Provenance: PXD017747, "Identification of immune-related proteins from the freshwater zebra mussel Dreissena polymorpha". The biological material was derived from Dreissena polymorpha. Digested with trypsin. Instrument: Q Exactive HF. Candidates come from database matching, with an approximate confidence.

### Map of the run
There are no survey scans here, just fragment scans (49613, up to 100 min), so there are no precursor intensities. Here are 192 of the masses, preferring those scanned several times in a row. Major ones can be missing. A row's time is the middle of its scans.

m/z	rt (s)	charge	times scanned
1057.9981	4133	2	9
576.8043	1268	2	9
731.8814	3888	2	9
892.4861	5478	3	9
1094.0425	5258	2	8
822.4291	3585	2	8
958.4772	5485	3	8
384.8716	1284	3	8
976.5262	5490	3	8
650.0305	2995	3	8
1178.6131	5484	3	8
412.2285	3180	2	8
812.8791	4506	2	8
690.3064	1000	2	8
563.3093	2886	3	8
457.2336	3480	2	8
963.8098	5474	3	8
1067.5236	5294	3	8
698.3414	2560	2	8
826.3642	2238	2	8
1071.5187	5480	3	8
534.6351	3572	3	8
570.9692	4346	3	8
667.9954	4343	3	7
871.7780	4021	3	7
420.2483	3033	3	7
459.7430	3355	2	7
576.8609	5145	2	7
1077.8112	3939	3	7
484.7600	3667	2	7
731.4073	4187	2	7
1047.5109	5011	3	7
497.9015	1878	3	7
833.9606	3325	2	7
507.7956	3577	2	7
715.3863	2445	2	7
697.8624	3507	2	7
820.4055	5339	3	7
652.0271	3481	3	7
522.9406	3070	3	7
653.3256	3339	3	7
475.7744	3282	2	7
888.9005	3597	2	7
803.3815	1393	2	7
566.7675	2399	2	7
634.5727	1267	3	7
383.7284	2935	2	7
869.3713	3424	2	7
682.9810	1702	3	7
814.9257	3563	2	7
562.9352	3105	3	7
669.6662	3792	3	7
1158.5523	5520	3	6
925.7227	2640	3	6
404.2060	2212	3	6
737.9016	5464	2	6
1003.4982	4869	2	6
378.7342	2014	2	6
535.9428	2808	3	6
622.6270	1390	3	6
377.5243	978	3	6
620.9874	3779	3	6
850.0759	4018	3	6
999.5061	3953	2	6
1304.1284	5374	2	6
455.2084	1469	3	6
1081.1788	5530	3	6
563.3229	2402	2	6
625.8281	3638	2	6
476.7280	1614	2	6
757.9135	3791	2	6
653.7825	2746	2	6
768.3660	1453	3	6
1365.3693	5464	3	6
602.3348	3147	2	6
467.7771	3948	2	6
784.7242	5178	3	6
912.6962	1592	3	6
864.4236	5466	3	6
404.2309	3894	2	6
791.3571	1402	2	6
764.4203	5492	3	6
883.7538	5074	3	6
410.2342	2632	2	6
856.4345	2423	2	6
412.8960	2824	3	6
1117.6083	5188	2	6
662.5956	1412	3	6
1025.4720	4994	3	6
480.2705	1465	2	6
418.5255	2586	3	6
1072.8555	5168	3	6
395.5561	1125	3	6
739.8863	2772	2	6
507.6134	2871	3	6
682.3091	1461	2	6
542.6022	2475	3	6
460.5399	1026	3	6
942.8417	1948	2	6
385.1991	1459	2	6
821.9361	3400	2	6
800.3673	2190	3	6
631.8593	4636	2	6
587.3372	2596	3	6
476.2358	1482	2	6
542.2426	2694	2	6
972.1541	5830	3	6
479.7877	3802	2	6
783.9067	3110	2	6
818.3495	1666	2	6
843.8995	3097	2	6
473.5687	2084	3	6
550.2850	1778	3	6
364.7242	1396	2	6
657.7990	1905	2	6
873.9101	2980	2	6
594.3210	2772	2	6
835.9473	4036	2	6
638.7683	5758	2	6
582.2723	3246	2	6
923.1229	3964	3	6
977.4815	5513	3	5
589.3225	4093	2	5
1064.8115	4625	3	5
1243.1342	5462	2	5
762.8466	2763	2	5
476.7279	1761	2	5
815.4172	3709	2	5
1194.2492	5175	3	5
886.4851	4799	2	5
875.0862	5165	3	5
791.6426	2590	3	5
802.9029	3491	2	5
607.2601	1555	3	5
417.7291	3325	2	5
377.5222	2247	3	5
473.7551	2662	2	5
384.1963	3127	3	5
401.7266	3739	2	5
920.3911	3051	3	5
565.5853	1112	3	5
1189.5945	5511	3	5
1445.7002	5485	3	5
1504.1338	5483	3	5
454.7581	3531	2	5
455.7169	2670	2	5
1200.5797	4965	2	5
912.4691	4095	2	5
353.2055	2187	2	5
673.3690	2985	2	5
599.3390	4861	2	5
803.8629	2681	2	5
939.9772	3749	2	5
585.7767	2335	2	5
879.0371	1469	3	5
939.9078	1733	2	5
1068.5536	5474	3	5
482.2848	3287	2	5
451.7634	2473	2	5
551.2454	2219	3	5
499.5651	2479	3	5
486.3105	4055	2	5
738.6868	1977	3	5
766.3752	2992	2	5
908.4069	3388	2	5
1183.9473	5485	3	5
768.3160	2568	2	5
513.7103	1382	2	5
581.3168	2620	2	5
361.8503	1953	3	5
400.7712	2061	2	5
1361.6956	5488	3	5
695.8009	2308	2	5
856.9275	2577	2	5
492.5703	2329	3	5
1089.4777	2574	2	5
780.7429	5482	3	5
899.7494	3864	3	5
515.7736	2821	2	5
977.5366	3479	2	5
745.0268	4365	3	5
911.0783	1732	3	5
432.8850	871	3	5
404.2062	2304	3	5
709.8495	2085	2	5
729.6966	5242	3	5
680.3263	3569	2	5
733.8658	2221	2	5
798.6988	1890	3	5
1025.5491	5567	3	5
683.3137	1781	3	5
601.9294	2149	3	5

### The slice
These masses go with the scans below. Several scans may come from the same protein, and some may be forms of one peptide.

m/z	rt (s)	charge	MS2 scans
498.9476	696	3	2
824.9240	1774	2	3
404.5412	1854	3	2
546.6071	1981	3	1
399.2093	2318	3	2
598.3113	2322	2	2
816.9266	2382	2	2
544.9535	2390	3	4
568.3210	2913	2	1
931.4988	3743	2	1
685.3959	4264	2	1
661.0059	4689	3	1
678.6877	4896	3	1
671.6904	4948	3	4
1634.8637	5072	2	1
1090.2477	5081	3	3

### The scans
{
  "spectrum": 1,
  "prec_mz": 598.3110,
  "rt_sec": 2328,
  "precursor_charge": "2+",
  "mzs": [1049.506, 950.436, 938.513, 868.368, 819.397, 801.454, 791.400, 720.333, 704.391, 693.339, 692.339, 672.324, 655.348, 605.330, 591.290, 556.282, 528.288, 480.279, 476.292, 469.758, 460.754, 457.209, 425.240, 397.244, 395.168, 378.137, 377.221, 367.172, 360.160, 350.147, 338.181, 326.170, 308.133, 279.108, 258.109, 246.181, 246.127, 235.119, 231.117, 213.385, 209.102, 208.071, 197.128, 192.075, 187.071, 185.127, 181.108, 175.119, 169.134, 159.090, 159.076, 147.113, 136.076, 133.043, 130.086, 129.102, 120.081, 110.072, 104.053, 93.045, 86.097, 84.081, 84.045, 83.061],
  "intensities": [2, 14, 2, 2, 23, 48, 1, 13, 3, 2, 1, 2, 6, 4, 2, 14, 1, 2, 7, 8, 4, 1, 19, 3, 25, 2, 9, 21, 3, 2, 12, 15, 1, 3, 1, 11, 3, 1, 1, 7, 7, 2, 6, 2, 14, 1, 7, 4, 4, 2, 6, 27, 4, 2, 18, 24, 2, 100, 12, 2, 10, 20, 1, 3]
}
Fragment assignments: 147.113 (y1 +K); 246.181 (y2 +V); 377.221 (y3 +M); 476.292 (y4 +V); 605.330 (y5 +E); 704.391 (y6 +V); 801.454 (y7 +P); 938.513 (y8 +H); 469.758 (y8^2); 187.071 (b2 +DA); 258.109 (b3 +A); 395.168 (b4 +H); 591.290 (b6 +PV); 720.333 (b7 +E); 819.397 (b8 +V); 950.436 (b9 +M); 1049.506 (b10 +V); 129.102 (y1-18); 130.086 (y1-17); 460.754 (y8-18^2); 159.076 (a2); 367.172 (a4); 692.339 (a7); 791.400 (a8); 169.134 (int(PV-28)); 181.108 (int(AH-28)); 197.128 (int(PV)); 209.102 (int(AH)); 231.117 (int(VM)); 235.119 (int(HP)); 326.170 (int(PVE)); 360.160 (int(EVM)); 425.240 (int(PVEV)); 556.282 (int(PVEVM)); 655.348 (int(PVEVMV)); 84.045 (E-18 immonium); 84.081 (K-17 immonium); 104.053 (M immonium); 110.072 (H immonium)
Possible sequences:
- DAAHPVEVMVK (0.99)
From: a variant or close relative of Uncharacterized protein (DPMN_187041, A0A9D4I8P9)

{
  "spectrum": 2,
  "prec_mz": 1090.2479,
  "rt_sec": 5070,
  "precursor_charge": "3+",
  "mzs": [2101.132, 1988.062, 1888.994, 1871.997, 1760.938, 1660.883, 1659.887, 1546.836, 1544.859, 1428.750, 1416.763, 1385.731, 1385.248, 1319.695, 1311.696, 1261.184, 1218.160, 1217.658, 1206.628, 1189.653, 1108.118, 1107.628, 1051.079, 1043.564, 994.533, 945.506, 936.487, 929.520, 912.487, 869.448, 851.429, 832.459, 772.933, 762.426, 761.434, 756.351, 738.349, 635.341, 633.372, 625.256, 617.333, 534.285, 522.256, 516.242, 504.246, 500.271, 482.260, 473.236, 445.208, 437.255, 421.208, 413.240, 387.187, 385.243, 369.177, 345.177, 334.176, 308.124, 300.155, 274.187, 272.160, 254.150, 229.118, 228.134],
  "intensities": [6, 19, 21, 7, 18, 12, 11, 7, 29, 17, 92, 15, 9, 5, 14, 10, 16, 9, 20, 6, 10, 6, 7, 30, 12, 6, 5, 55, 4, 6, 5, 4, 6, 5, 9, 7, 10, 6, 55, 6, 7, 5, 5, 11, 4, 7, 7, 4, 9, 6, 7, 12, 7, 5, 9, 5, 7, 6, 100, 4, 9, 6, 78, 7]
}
Fragment assignments: 274.187 (y2 +VR); 437.255 (y3 +Y); 633.372 (y5 +PV); 761.434 (y6 +Q); 929.520 (y8 +PA); 1043.564 (y9 +N); 1206.628 (y10 +Y); 1416.763 (y12 +PL); 1544.859 (y13 +K); 772.933 (y13^2); 1659.887 (y14 +D); 1760.938 (y15 +T); 1888.994 (y16 +Q); 1988.062 (y17 +V); 994.533 (y17^2); 2101.132 (y18 +I); 1051.079 (y18^2); 1107.628 (y19^2 +L); 1217.658 (y21^2 +GY); 1261.184 (y22^2 +S); 1311.696 (y23^2 +T); 1428.750 (y25^2 +SF); 229.118 (b2 +DI); 300.155 (b3 +A); 413.240 (b4 +L); 500.271 (b5 +S); 912.487 (y8-17); 936.487 (y16-17^2); 482.260 (b5-18); 272.160 (a3); 385.243 (a4); 228.134 (int(VQ)); 308.124 (int(SGY)); 334.176 (int(GYL)); 345.177 (int(TDK)); 421.208 (int(SGYL)); 473.236 (int(QTDK)); 1218.160 (y21^2+i); 1660.883 (y14+i)
Possible sequences:
- DIALSFTSGYLIVQTDKPLYNPAQPVYVR (0.99)
From: Uncharacterized protein (DPMN_187041, A0A9D4I8P9)

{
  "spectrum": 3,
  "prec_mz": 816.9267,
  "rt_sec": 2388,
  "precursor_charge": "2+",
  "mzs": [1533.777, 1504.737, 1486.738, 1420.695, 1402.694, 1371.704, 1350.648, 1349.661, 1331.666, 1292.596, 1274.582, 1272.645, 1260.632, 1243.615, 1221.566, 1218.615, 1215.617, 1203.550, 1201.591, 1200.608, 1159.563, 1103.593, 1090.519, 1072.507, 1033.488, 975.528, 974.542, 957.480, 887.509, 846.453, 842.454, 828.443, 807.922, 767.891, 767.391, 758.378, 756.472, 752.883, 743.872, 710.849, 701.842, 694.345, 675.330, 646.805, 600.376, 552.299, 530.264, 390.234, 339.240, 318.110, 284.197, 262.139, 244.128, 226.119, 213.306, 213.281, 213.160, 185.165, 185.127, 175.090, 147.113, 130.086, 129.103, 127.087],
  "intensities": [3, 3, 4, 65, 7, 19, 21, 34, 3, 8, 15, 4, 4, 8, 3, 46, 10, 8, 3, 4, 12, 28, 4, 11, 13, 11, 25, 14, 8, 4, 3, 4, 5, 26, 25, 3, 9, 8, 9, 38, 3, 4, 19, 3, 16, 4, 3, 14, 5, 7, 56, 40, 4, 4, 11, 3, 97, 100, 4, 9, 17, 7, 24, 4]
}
Fragment assignments: 147.113 (y1 +K); 262.139 (y2 +D); 390.234 (y3 +K); 600.376 (y5 +PI); 756.472 (y6 +R); 887.509 (y7 +M); 974.542 (y8 +S); 1103.593 (y9 +E); 552.299 (y9^2); 1218.615 (y10 +D); 1349.661 (y11 +M); 675.330 (y11^2); 1420.695 (y12 +A); 710.849 (y12^2); 1533.777 (y13 +L); 767.391 (y13^2); 213.160 (b2 +VL); 284.197 (b3 +A); 530.264 (b5 +MD); 1033.488 (b9); 1243.615 (b11 +PI); 1371.704 (b12 +K); 1486.738 (b13 +D); 743.872 (b13^2); 129.103 (y1-18); 130.086 (y1-17); 244.128 (y2-18); 1200.608 (y10-18); 1201.591 (y10-17); 701.842 (y12-18^2); 185.165 (a2); 1215.617 (a11); 807.922 (precursor-18^2); 185.127 (int(LA)); 318.110 (int(AMD)); 339.240 (int(PIK)); 767.891 (y13^2+i)
Possible sequences:
- VLAMDESMRPIKDK (0.99)
From: Uncharacterized protein (DPMN_187041, A0A9D4I8P9)

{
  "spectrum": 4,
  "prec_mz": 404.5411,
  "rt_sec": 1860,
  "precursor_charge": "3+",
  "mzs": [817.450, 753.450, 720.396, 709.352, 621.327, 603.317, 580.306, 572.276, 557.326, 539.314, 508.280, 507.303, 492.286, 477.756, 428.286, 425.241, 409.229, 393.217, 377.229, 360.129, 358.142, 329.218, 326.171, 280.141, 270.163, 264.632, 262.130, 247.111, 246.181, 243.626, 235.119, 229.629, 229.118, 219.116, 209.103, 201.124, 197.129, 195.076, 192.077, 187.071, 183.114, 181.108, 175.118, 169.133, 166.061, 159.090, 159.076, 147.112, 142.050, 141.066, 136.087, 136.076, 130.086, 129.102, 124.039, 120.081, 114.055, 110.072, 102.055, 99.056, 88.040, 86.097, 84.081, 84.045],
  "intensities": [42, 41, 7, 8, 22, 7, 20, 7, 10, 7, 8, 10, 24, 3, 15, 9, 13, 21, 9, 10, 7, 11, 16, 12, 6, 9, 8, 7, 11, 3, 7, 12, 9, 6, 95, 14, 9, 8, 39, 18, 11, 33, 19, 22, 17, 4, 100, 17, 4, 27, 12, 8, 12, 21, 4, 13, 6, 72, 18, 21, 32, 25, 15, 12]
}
Compared with scan 1, this peptide measures about 15.99 Da heavier. Shared peaks include that scan's b2, y1 and y2. Shifted by that mass: that scan's y3 to 393.217, y4 to 492.286, y5 to 621.327, y6 to 720.396, y7 to 817.450.
Fragment assignments: 147.112 (y1 +K); 246.181 (y2 +V); 393.217 (y3 +M(+15.99)); 492.286 (y4 +V); 621.327 (y5 +E); 720.396 (y6 +V); 817.450 (y7 +P); 409.229 (y7^2); 477.756 (y8^2 +H); 187.071 (b2 +DA); 129.102 (y1-18); 130.086 (y1-17); 329.218 (y3-64); 428.286 (y4-64); 557.326 (y5-64); 603.317 (y5-18); 753.450 (y7-64); 377.229 (y7-64^2); 88.040 (a1); 159.076 (a2); 280.141 (int(AAH)); 326.171 (int(PVE)); 425.241 (int(PVEV)); 572.276 (int(PVEVM(+15.99))); 84.045 (E-18 immonium); 84.081 (K-17 immonium); 102.055 (E immonium); 110.072 (H immonium)
Possible sequences:
- DAAHPVEVM(+15.99)VK (0.99)
From: a variant or close relative of Uncharacterized protein (DPMN_187041, A0A9D4I8P9)

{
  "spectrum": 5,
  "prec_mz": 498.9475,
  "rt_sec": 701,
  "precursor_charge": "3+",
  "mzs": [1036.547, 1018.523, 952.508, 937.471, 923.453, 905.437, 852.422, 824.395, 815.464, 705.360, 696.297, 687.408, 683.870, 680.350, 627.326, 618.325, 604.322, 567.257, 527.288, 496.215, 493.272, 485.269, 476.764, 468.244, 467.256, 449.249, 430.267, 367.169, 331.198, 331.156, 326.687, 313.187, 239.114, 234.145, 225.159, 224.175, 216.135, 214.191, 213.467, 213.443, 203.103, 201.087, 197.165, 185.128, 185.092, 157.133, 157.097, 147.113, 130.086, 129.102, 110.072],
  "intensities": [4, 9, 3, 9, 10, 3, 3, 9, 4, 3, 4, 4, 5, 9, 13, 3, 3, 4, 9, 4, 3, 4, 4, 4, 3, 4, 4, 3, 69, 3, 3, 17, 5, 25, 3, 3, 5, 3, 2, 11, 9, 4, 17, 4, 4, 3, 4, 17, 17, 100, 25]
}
Fragment assignments: -
Possible sequences: no confident match

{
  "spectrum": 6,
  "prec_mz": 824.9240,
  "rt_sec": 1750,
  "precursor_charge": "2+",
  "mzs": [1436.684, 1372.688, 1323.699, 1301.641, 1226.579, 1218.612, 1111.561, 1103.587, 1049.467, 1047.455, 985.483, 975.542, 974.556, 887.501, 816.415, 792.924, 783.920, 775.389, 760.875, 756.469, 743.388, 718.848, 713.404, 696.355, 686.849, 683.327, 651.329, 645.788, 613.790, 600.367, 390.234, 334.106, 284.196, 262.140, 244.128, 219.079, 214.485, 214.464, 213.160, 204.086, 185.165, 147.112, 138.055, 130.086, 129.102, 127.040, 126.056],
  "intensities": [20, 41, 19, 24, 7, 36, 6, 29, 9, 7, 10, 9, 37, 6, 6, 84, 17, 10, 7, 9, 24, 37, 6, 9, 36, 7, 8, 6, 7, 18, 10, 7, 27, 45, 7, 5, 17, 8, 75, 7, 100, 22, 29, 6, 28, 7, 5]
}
Against scan 3, this peptide measures about 15.99 Da heavier. Recurring here: that scan's y2, y3, y5, y6, y7, y8, y9 and y10. Moved by the same mass, divided by the ion's charge: scan 3's b9 to 1049.467, y11^2 to 683.327, y12 to 1436.684, y12^2 to 718.848, y13^2 to 775.389.
Fragment assignments: 147.112 (y1 +K); 262.140 (y2 +D); 390.234 (y3 +K); 600.367 (y5 +PI); 756.469 (y6 +R); 887.501 (y7 +M); 974.556 (y8 +S); 1103.587 (y9 +E); 1218.612 (y10 +D); 683.327 (y11^2 +M(+15.99)); 1436.684 (y12 +A); 718.848 (y12^2); 775.389 (y13^2 +L); 213.160 (b2 +VL); 284.196 (b3 +A); 1049.467 (b9); 129.102 (y1-18); 130.086 (y1-17); 244.128 (y2-18); 1301.641 (y11-64); 651.329 (y11-64^2); 1372.688 (y12-64); 686.849 (y12-64^2); 743.388 (y13-64^2); 1323.699 (b12-64); 185.165 (a2); 792.924 (precursor-64^2); 816.415 (precursor-17^2); 219.079 (int(AM(+15.99))); 334.106 (int(AM(+15.99)D))
Possible sequences:
- VLAM(+15.99)DESMRPIKDK (0.99)
From: Uncharacterized protein (DPMN_187041, A0A9D4I8P9)

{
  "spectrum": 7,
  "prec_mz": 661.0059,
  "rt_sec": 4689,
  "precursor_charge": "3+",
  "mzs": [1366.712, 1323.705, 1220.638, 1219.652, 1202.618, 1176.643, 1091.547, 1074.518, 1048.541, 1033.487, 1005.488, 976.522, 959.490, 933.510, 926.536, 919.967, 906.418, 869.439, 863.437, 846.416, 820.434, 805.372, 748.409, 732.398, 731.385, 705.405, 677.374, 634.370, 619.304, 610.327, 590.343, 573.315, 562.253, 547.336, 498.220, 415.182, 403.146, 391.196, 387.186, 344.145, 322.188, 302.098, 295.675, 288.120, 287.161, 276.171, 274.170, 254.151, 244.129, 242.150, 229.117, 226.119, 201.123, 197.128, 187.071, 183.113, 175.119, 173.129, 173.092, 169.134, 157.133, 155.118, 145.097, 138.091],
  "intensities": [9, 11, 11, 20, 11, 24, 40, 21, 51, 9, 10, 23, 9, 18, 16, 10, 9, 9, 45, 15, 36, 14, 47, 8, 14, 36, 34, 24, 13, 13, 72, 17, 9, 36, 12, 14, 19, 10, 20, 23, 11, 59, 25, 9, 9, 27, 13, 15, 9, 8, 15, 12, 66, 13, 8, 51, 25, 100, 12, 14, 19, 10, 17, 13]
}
Fragment assignments: 175.119 (y1 +R); 322.188 (y2 +F); 590.343 (y4 +PK(+43.01)); 295.675 (y4^2); 677.374 (y5 +S); 748.409 (y6 +A); 863.437 (y7 +D); 976.522 (y8 +I); 1091.547 (y9 +D); 1219.652 (y10 +K); 610.327 (y10^2); 1366.712 (y11 +F); 201.123 (b2 +VT); 387.186 (b4 +AD); 1005.488 (b9); 573.315 (y4-17); 287.161 (y4-17^2); 731.385 (y6-17); 846.416 (y7-17); 959.490 (y8-17); 1074.518 (y9-17); 1202.618 (y10-17); 183.113 (b2-18); 254.151 (b3-18); 173.129 (a2); 145.097 (int(TA-28)); 173.092 (int(TA)); 187.071 (int(AD)); 229.117 (int(DL)); 244.129 (int(KD)); 276.171 (int(FK)); 288.120 (int(TAD)); 302.098 (int(ADD)); 344.145 (int(DDL)); 391.196 (int(FKD)); 403.146 (int(TADD)); 415.182 (int(ADDL))
Possible sequences:
- VTADDLFKDIDASPK(+43.01)FR (0.90)
From: Uncharacterized protein (DPMN_187041, A0A9D4I8P9)

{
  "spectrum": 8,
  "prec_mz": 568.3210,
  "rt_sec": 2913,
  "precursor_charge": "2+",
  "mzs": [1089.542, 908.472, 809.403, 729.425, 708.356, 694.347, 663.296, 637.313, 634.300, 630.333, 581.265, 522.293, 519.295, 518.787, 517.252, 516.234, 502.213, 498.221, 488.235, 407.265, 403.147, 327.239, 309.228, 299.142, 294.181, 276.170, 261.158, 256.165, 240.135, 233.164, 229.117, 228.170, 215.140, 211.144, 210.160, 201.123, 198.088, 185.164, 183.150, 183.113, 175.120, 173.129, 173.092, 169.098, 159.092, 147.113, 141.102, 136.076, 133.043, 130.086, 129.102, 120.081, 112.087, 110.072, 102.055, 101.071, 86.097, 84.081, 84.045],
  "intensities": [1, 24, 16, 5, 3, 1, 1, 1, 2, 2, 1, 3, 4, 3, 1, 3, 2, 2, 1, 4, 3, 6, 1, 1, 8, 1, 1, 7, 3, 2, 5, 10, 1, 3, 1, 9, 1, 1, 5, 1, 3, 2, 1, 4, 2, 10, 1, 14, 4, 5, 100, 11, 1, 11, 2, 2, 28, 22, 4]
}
Fragment assignments: 147.113 (y1 +K); 294.181 (y2 +F); 407.265 (y3 +L); 522.293 (y4 +D); 637.313 (y5 +D); 708.356 (y6 +A); 809.403 (y7 +T); 908.472 (y8 +V); 518.787 (y9^2 +K); 228.170 (b2 +VK); 327.239 (b3 +V); 129.102 (y1-18); 130.086 (y1-17); 276.170 (y2-18); 210.160 (b2-18); 211.144 (b2-17); 309.228 (b3-18); 403.147 (int(TADD)); 84.081 (K-17 immonium); 86.097 (L/I immonium); 120.081 (F immonium)
Possible sequences:
- VKVTADDLFK (0.99)
From: Uncharacterized protein (DPMN_187041, A0A9D4I8P9)

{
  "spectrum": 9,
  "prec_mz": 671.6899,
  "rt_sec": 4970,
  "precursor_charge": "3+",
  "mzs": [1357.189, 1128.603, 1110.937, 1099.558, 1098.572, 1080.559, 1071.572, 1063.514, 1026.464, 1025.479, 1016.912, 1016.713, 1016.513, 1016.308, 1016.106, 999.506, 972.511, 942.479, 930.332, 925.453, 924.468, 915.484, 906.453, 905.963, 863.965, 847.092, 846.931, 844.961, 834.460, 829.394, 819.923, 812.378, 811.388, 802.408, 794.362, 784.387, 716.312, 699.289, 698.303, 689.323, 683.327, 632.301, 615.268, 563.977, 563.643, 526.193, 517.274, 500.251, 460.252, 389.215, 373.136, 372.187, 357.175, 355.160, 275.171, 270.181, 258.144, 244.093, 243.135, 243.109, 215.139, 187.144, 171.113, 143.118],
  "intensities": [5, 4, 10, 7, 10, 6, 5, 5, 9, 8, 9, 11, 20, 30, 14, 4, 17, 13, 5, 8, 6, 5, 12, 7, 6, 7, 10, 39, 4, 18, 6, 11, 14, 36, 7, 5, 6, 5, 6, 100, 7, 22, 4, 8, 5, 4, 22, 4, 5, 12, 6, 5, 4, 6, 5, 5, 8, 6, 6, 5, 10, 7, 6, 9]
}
Fragment assignments: 275.171 (y2 +QK); 389.215 (y3 +N); 460.252 (y4 +A); 517.274 (y5 +G); 632.301 (y6 +N(+0.98)); 689.323 (y7 +G); 802.408 (y8 +L); 915.484 (y9 +I); 972.511 (y10 +G); 1071.572 (y11 +V); 243.135 (b2 +LE); 357.175 (b3 +N); 615.268 (b5 +EE); 716.312 (b6 +T); 829.394 (b7 +L); 942.479 (b8 +L); 1098.572 (b10 +VG); 258.144 (y2-17); 372.187 (y3-17); 500.251 (y5-17); 698.303 (b6-18); 699.289 (b6-17); 811.388 (b7-18); 812.378 (b7-17); 924.468 (b8-18); 925.453 (b8-17); 1080.559 (b10-18); 215.139 (a2); 143.118 (int(GI-28)); 171.113 (int(GI)); 243.109 (int(NQ)); 244.093 (int(EN)); 270.181 (int(LVG)); 373.136 (int(ENE))
Possible sequences:
- LENEETLLVGILGN(+0.98)GANQK (0.99)
From: Uncharacterized protein (DPMN_187041, A0A9D4I8P9)

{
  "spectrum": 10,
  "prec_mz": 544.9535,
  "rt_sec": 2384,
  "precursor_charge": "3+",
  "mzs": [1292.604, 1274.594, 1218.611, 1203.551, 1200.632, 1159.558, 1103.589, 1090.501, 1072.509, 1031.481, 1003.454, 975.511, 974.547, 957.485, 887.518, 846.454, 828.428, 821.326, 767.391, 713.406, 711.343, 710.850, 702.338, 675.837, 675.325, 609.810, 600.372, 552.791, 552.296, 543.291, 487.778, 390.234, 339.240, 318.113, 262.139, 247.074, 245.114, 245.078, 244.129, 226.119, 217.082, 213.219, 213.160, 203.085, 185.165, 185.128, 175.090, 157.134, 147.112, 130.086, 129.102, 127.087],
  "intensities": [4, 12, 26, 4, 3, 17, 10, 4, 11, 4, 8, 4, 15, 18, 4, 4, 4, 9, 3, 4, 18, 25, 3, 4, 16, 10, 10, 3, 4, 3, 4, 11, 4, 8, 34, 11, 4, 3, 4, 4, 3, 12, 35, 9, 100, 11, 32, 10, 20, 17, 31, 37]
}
The same neutral mass as scan 3, in a different charge state and at about the same time. Recurring here: scan 3's y7, y8, y9, y9^2, y10, y11^2, y12^2 and y13^2.
Fragment assignments: 147.112 (y1 +K); 262.139 (y2 +D); 390.234 (y3 +K); 600.372 (y5 +PI); 887.518 (y7 +MR); 974.547 (y8 +S); 487.778 (y8^2); 1103.589 (y9 +E); 552.296 (y9^2); 1218.611 (y10 +D); 609.810 (y10^2); 675.325 (y11^2 +M); 710.850 (y12^2 +A); 767.391 (y13^2 +L); 213.160 (b2 +VL); 129.102 (y1-18); 130.086 (y1-17); 244.129 (y2-18); 245.114 (y2-17); 543.291 (y9-18^2); 702.338 (y12-17^2); 185.165 (a2); 157.134 (int(LA-28)); 175.090 (int(AM-28)); 185.128 (int(LA)); 203.085 (int(AM)); 217.082 (int(ES)); 245.078 (int(DE)); 247.074 (int(MD)); 318.113 (int(AMD)); 339.240 (int(PIK))
Possible sequences:
- VLAMDESMRPIKDK (0.99)
From: Uncharacterized protein (DPMN_187041, A0A9D4I8P9)

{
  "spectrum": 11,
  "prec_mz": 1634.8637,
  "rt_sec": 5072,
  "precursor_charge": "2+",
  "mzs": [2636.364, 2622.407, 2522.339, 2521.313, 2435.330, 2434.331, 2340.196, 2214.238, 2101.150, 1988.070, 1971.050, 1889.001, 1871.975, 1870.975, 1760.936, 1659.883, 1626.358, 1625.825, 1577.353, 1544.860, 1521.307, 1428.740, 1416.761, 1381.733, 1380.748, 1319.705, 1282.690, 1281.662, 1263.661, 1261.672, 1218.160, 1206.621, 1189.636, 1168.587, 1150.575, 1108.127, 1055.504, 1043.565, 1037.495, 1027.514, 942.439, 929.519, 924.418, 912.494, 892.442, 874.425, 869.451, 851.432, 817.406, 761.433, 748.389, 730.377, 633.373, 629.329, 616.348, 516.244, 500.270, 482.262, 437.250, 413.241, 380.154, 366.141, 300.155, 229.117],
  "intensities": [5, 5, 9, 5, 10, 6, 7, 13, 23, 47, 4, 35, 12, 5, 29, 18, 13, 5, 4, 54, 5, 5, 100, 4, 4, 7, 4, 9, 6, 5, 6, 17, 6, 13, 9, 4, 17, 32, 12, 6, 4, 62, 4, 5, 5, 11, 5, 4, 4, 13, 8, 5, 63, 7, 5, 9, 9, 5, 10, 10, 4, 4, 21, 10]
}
The same neutral mass as scan 2, in a different charge state and at about the same time. The peaks in common include that scan's y12, y13, y14, y15, y16, y17, y18 and y25^2.
Fragment assignments: 437.250 (y3 +YVR); 633.373 (y5 +PV); 761.433 (y6 +Q); 929.519 (y8 +PA); 1043.565 (y9 +N); 1206.621 (y10 +Y); 1319.705 (y11 +L); 1416.761 (y12 +P); 1544.860 (y13 +K); 1659.883 (y14 +D); 1760.936 (y15 +T); 1889.001 (y16 +Q); 1988.070 (y17 +V); 2101.150 (y18 +I); 2214.238 (y19 +L); 2434.331 (y21 +GY); 2521.313 (y22 +S); 2622.407 (y23 +T); 1428.740 (y25^2 +SF); 1577.353 (y28^2 +IAL); 229.117 (b2 +DI); 300.155 (b3 +A); 413.241 (b4 +L); 500.270 (b5 +S); 748.389 (b7 +FT); 892.442 (b9 +SG); 1055.504 (b10 +Y); 1168.587 (b11 +L); 1281.662 (b12 +I); 1380.748 (b13 +V); 2340.196 (b21); 2636.364 (b24 +PAQ); 616.348 (y5-17); 912.494 (y8-17); 1870.975 (y16-18); 1871.975 (y16-17); 1971.050 (y17-17); 482.262 (b5-18); 629.329 (b6-18); 730.377 (b7-18); 817.406 (b8-18); 874.425 (b9-18); 1037.495 (b10-18); 1150.575 (b11-18); 1263.661 (b12-18); 1027.514 (a10); 1626.358 (precursor-17^2); 2435.330 (y21+i)
Possible sequences:
- DIALSFTSGYLIVQTDKPLYNPAQPVYVR (0.99)
From: Uncharacterized protein (DPMN_187041, A0A9D4I8P9)

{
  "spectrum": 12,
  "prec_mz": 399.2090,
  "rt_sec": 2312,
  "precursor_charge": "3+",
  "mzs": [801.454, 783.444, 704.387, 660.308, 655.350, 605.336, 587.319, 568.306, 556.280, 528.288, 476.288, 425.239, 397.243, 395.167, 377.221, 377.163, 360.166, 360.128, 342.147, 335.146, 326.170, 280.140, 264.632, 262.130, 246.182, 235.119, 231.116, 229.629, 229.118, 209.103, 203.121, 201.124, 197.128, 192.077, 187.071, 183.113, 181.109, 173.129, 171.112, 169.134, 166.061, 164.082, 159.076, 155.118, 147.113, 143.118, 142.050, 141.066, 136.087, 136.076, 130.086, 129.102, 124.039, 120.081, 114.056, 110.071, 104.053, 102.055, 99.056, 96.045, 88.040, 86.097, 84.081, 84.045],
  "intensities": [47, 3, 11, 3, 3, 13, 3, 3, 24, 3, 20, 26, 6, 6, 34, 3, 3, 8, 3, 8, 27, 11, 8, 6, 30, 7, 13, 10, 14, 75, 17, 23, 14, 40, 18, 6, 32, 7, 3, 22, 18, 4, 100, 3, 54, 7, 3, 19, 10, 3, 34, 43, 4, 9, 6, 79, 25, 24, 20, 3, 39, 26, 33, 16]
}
The same neutral mass as scan 1, in a different charge state and at about the same time. The peaks in common include that scan's b2, b4, y1, y2, y3, y4, y5 and y7.
Fragment assignments: 147.113 (y1 +K); 246.182 (y2 +V); 377.221 (y3 +M); 476.288 (y4 +V); 605.336 (y5 +E); 801.454 (y7 +PV); 187.071 (b2 +DA); 395.167 (b4 +AH); 129.102 (y1-18); 130.086 (y1-17); 587.319 (y5-18); 783.444 (y7-18); 88.040 (a1); 159.076 (a2); 169.134 (int(PV-28)); 181.109 (int(AH-28)); 197.128 (int(PV)); 201.124 (int(VE-28)); 203.121 (int(VM-28)); 209.103 (int(AH)); 229.118 (int(VE)); 231.116 (int(VM)); 235.119 (int(HP)); 280.140 (int(AAH)); 326.170 (int(PVE)); 425.239 (int(PVEV)); 556.280 (int(PVEVM)); 655.350 (int(PVEVMV)); 84.045 (E-18 immonium); 84.081 (K-17 immonium); 102.055 (E immonium); 104.053 (M immonium); 110.071 (H immonium)
Possible sequences:
- DAAHPVEVMVK (0.99)
From: a variant or close relative of Uncharacterized protein (DPMN_187041, A0A9D4I8P9)

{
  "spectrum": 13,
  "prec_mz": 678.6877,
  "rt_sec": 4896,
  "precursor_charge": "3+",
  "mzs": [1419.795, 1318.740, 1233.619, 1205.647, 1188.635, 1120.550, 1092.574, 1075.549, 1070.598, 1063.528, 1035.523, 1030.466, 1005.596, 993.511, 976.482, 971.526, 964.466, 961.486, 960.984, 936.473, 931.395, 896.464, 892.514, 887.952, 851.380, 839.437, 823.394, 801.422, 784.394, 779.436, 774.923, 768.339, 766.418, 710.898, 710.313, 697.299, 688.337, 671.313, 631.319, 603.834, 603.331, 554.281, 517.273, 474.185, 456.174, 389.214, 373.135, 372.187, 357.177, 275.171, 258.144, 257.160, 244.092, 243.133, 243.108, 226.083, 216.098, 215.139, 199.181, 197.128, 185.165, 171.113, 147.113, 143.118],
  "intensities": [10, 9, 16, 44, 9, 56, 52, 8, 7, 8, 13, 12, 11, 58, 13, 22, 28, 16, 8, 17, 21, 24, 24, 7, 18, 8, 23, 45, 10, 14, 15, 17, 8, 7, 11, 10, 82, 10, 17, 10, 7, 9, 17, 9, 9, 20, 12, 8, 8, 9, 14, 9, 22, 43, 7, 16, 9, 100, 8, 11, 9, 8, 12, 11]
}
Fragment assignments: -
Possible sequences: none found

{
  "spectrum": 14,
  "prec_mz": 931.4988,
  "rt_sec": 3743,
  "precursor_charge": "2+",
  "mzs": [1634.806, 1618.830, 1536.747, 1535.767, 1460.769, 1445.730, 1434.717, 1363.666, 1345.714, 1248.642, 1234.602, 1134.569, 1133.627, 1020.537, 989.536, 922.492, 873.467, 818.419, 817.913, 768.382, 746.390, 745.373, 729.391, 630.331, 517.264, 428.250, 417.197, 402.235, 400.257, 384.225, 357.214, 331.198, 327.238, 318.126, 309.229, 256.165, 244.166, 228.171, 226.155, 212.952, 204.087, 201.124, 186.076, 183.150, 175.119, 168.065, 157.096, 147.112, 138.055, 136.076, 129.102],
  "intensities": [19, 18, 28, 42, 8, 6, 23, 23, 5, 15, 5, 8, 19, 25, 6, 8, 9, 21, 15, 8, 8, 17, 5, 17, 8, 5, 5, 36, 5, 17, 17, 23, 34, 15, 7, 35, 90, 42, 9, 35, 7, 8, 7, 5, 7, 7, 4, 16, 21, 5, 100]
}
Relative to scan 8, this peptide measures about 726.36 Da heavier. Recurring here: scan 8's b2, b3 and y1. Shifted by that mass: that scan's y2 to 1020.537 (y9 here), y3 to 1133.627 (y10 here), y4 to 1248.642 (y11 here), y5 to 1363.666 (y12 here), y6 to 1434.717 (y13 here).
Fragment assignments: 147.112 (y1 +K); 244.166 (y2 +P); 331.198 (y3 +S); 402.235 (y4 +A); 517.264 (y5 +D); 745.373 (y7 +DI); 873.467 (y8 +K); 1020.537 (y9 +F); 1133.627 (y10 +L); 1248.642 (y11 +D); 1363.666 (y12 +D); 1434.717 (y13 +A); 1535.767 (y14 +T); 768.382 (y14^2); 1634.806 (y15 +V); 817.913 (y15^2); 228.171 (b2 +VK); 327.238 (b3 +V); 729.391 (b7); 989.536 (b9 +LF); 1345.714 (b12 +KDI); 1460.769 (b13 +D); 1618.830 (b15 +AS); 129.102 (y1-18); 226.155 (y2-18); 384.225 (y4-18); 309.229 (b3-18); 922.492 (precursor-18^2); 201.124 (int(VT)); 357.214 (int(KDI)); 400.257 (int(KVTA)); 818.419 (y15^2+i)
Possible sequences:
- VKVTADDLFKDIDASPK (0.99)
From: Uncharacterized protein (DPMN_187041, A0A9D4I8P9)

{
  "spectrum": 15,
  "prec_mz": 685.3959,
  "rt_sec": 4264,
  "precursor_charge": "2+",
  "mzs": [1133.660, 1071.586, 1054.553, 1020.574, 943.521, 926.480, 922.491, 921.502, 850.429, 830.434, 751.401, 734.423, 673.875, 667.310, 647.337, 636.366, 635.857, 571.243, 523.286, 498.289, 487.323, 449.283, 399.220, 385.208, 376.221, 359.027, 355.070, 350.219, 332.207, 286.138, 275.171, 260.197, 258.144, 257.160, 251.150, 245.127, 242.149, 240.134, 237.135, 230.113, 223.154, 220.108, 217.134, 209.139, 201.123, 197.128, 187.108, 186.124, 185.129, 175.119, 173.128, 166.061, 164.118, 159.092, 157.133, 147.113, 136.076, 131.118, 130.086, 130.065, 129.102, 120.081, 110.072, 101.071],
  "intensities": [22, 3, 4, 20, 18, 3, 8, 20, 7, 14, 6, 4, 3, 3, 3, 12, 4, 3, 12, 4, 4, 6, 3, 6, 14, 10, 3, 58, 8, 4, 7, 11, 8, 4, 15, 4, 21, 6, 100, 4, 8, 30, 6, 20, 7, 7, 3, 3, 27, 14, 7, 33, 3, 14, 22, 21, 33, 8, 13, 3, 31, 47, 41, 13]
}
Fragment assignments: 147.113 (y1 +K); 260.197 (y2 +L); 487.323 (y4 +NI); 830.434 (y7 +NND); 943.521 (y8 +L); 1071.586 (y9 +Q); 185.129 (b2 +AL); 129.102 (y1-18); 130.086 (y1-17); 1054.553 (y9-17); 636.366 (b6-17); 157.133 (a2); 101.071 (Q immonium)
Possible sequences:
- ALLQLNNDNILK selected as M+1 (0.99)
From: a variant or close relative of Uncharacterized protein (DPMN_187041, A0A9D4I8P9)

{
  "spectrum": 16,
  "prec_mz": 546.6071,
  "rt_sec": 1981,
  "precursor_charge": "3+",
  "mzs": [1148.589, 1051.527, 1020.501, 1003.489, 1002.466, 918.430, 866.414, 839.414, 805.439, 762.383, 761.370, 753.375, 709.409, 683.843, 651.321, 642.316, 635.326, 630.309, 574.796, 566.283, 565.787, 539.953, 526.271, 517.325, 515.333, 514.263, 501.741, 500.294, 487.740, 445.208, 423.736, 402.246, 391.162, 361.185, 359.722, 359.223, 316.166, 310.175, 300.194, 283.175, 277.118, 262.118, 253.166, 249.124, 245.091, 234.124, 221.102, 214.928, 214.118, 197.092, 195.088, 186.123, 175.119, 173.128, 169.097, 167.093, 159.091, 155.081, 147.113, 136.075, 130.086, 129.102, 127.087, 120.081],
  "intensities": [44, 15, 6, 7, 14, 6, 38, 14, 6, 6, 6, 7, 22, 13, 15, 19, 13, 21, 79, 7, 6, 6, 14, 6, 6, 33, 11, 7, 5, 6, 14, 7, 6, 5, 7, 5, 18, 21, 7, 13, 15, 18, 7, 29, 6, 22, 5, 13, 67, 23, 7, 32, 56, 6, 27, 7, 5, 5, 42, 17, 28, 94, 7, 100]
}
Fragment assignments: 147.113 (y1 +K); 310.175 (y2 +Y); 514.263 (y4 +GF); 651.321 (y5 +H); 866.414 (y7 +SQ); 1051.527 (y9 +GK); 526.271 (y9^2); 1148.589 (y10 +P); 574.796 (y10^2); 214.118 (b2 +VN); 361.185 (b3 +F); 129.102 (y1-18); 130.086 (y1-17); 249.124 (y4-17^2); 565.787 (y10-18^2); 566.283 (y10-17^2); 630.309 (y11-18^2); 761.370 (y13-17^2); 197.092 (b2-17); 186.123 (a2); 127.087 (int(PG-28)); 155.081 (int(PG)); 167.093 (int(HG-28)); 195.088 (int(HG)); 234.124 (int(NF-28)); 262.118 (int(NF)); 277.118 (int(FE)); 283.175 (int(PGK)); 391.162 (int(NFE)); 635.326 (int(PGKSQH)); 120.081 (F immonium); 136.075 (Y immonium)
Possible sequences:
- VNFEPGKSQHGFYK (0.99)
From: a variant or close relative of Uncharacterized protein (DPMN_187041, A0A9D4I8P9)

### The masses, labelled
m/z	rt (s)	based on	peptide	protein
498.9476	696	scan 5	unknown	-
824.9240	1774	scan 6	VLAM(+15.99)DESMRPIKDK	Uncharacterized protein (A0A9D4I8P9)
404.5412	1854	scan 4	DAAHPVEVM(+15.99)VK	a variant or close relative of Uncharacterized protein (A0A9D4I8P9)
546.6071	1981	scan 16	VNFEPGKSQHGFYK	a variant or close relative of Uncharacterized protein (A0A9D4I8P9)
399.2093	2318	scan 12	DAAHPVEVMVK	a variant or close relative of Uncharacterized protein (A0A9D4I8P9)
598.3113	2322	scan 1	DAAHPVEVMVK	a variant or close relative of Uncharacterized protein (A0A9D4I8P9)
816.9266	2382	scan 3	VLAMDESMRPIKDK	Uncharacterized protein (A0A9D4I8P9)
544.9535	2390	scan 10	VLAMDESMRPIKDK	Uncharacterized protein (A0A9D4I8P9)
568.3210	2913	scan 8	VKVTADDLFK	Uncharacterized protein (A0A9D4I8P9)
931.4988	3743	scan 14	VKVTADDLFKDIDASPK	Uncharacterized protein (A0A9D4I8P9)
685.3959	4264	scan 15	ALLQLNNDNILK selected as M+1	a variant or close relative of Uncharacterized protein (A0A9D4I8P9)
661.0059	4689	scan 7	VTADDLFKDIDASPK(+43.01)FR	Uncharacterized protein (A0A9D4I8P9)
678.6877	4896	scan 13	unknown	-
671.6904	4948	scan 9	LENEETLLVGILGN(+0.98)GANQK	Uncharacterized protein (A0A9D4I8P9)
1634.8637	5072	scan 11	DIALSFTSGYLIVQTDKPLYNPAQPVYVR	Uncharacterized protein (A0A9D4I8P9)
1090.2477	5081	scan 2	DIALSFTSGYLIVQTDKPLYNPAQPVYVR	Uncharacterized protein (A0A9D4I8P9)

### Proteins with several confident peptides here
- Scans 1, 2, 3, 4, 6, 7, 8, 9, 10, 11, 12, 14, 15 and 16: 9 peptides of Uncharacterized protein (DPMN_187041, A0A9D4I8P9) or of its close relatives.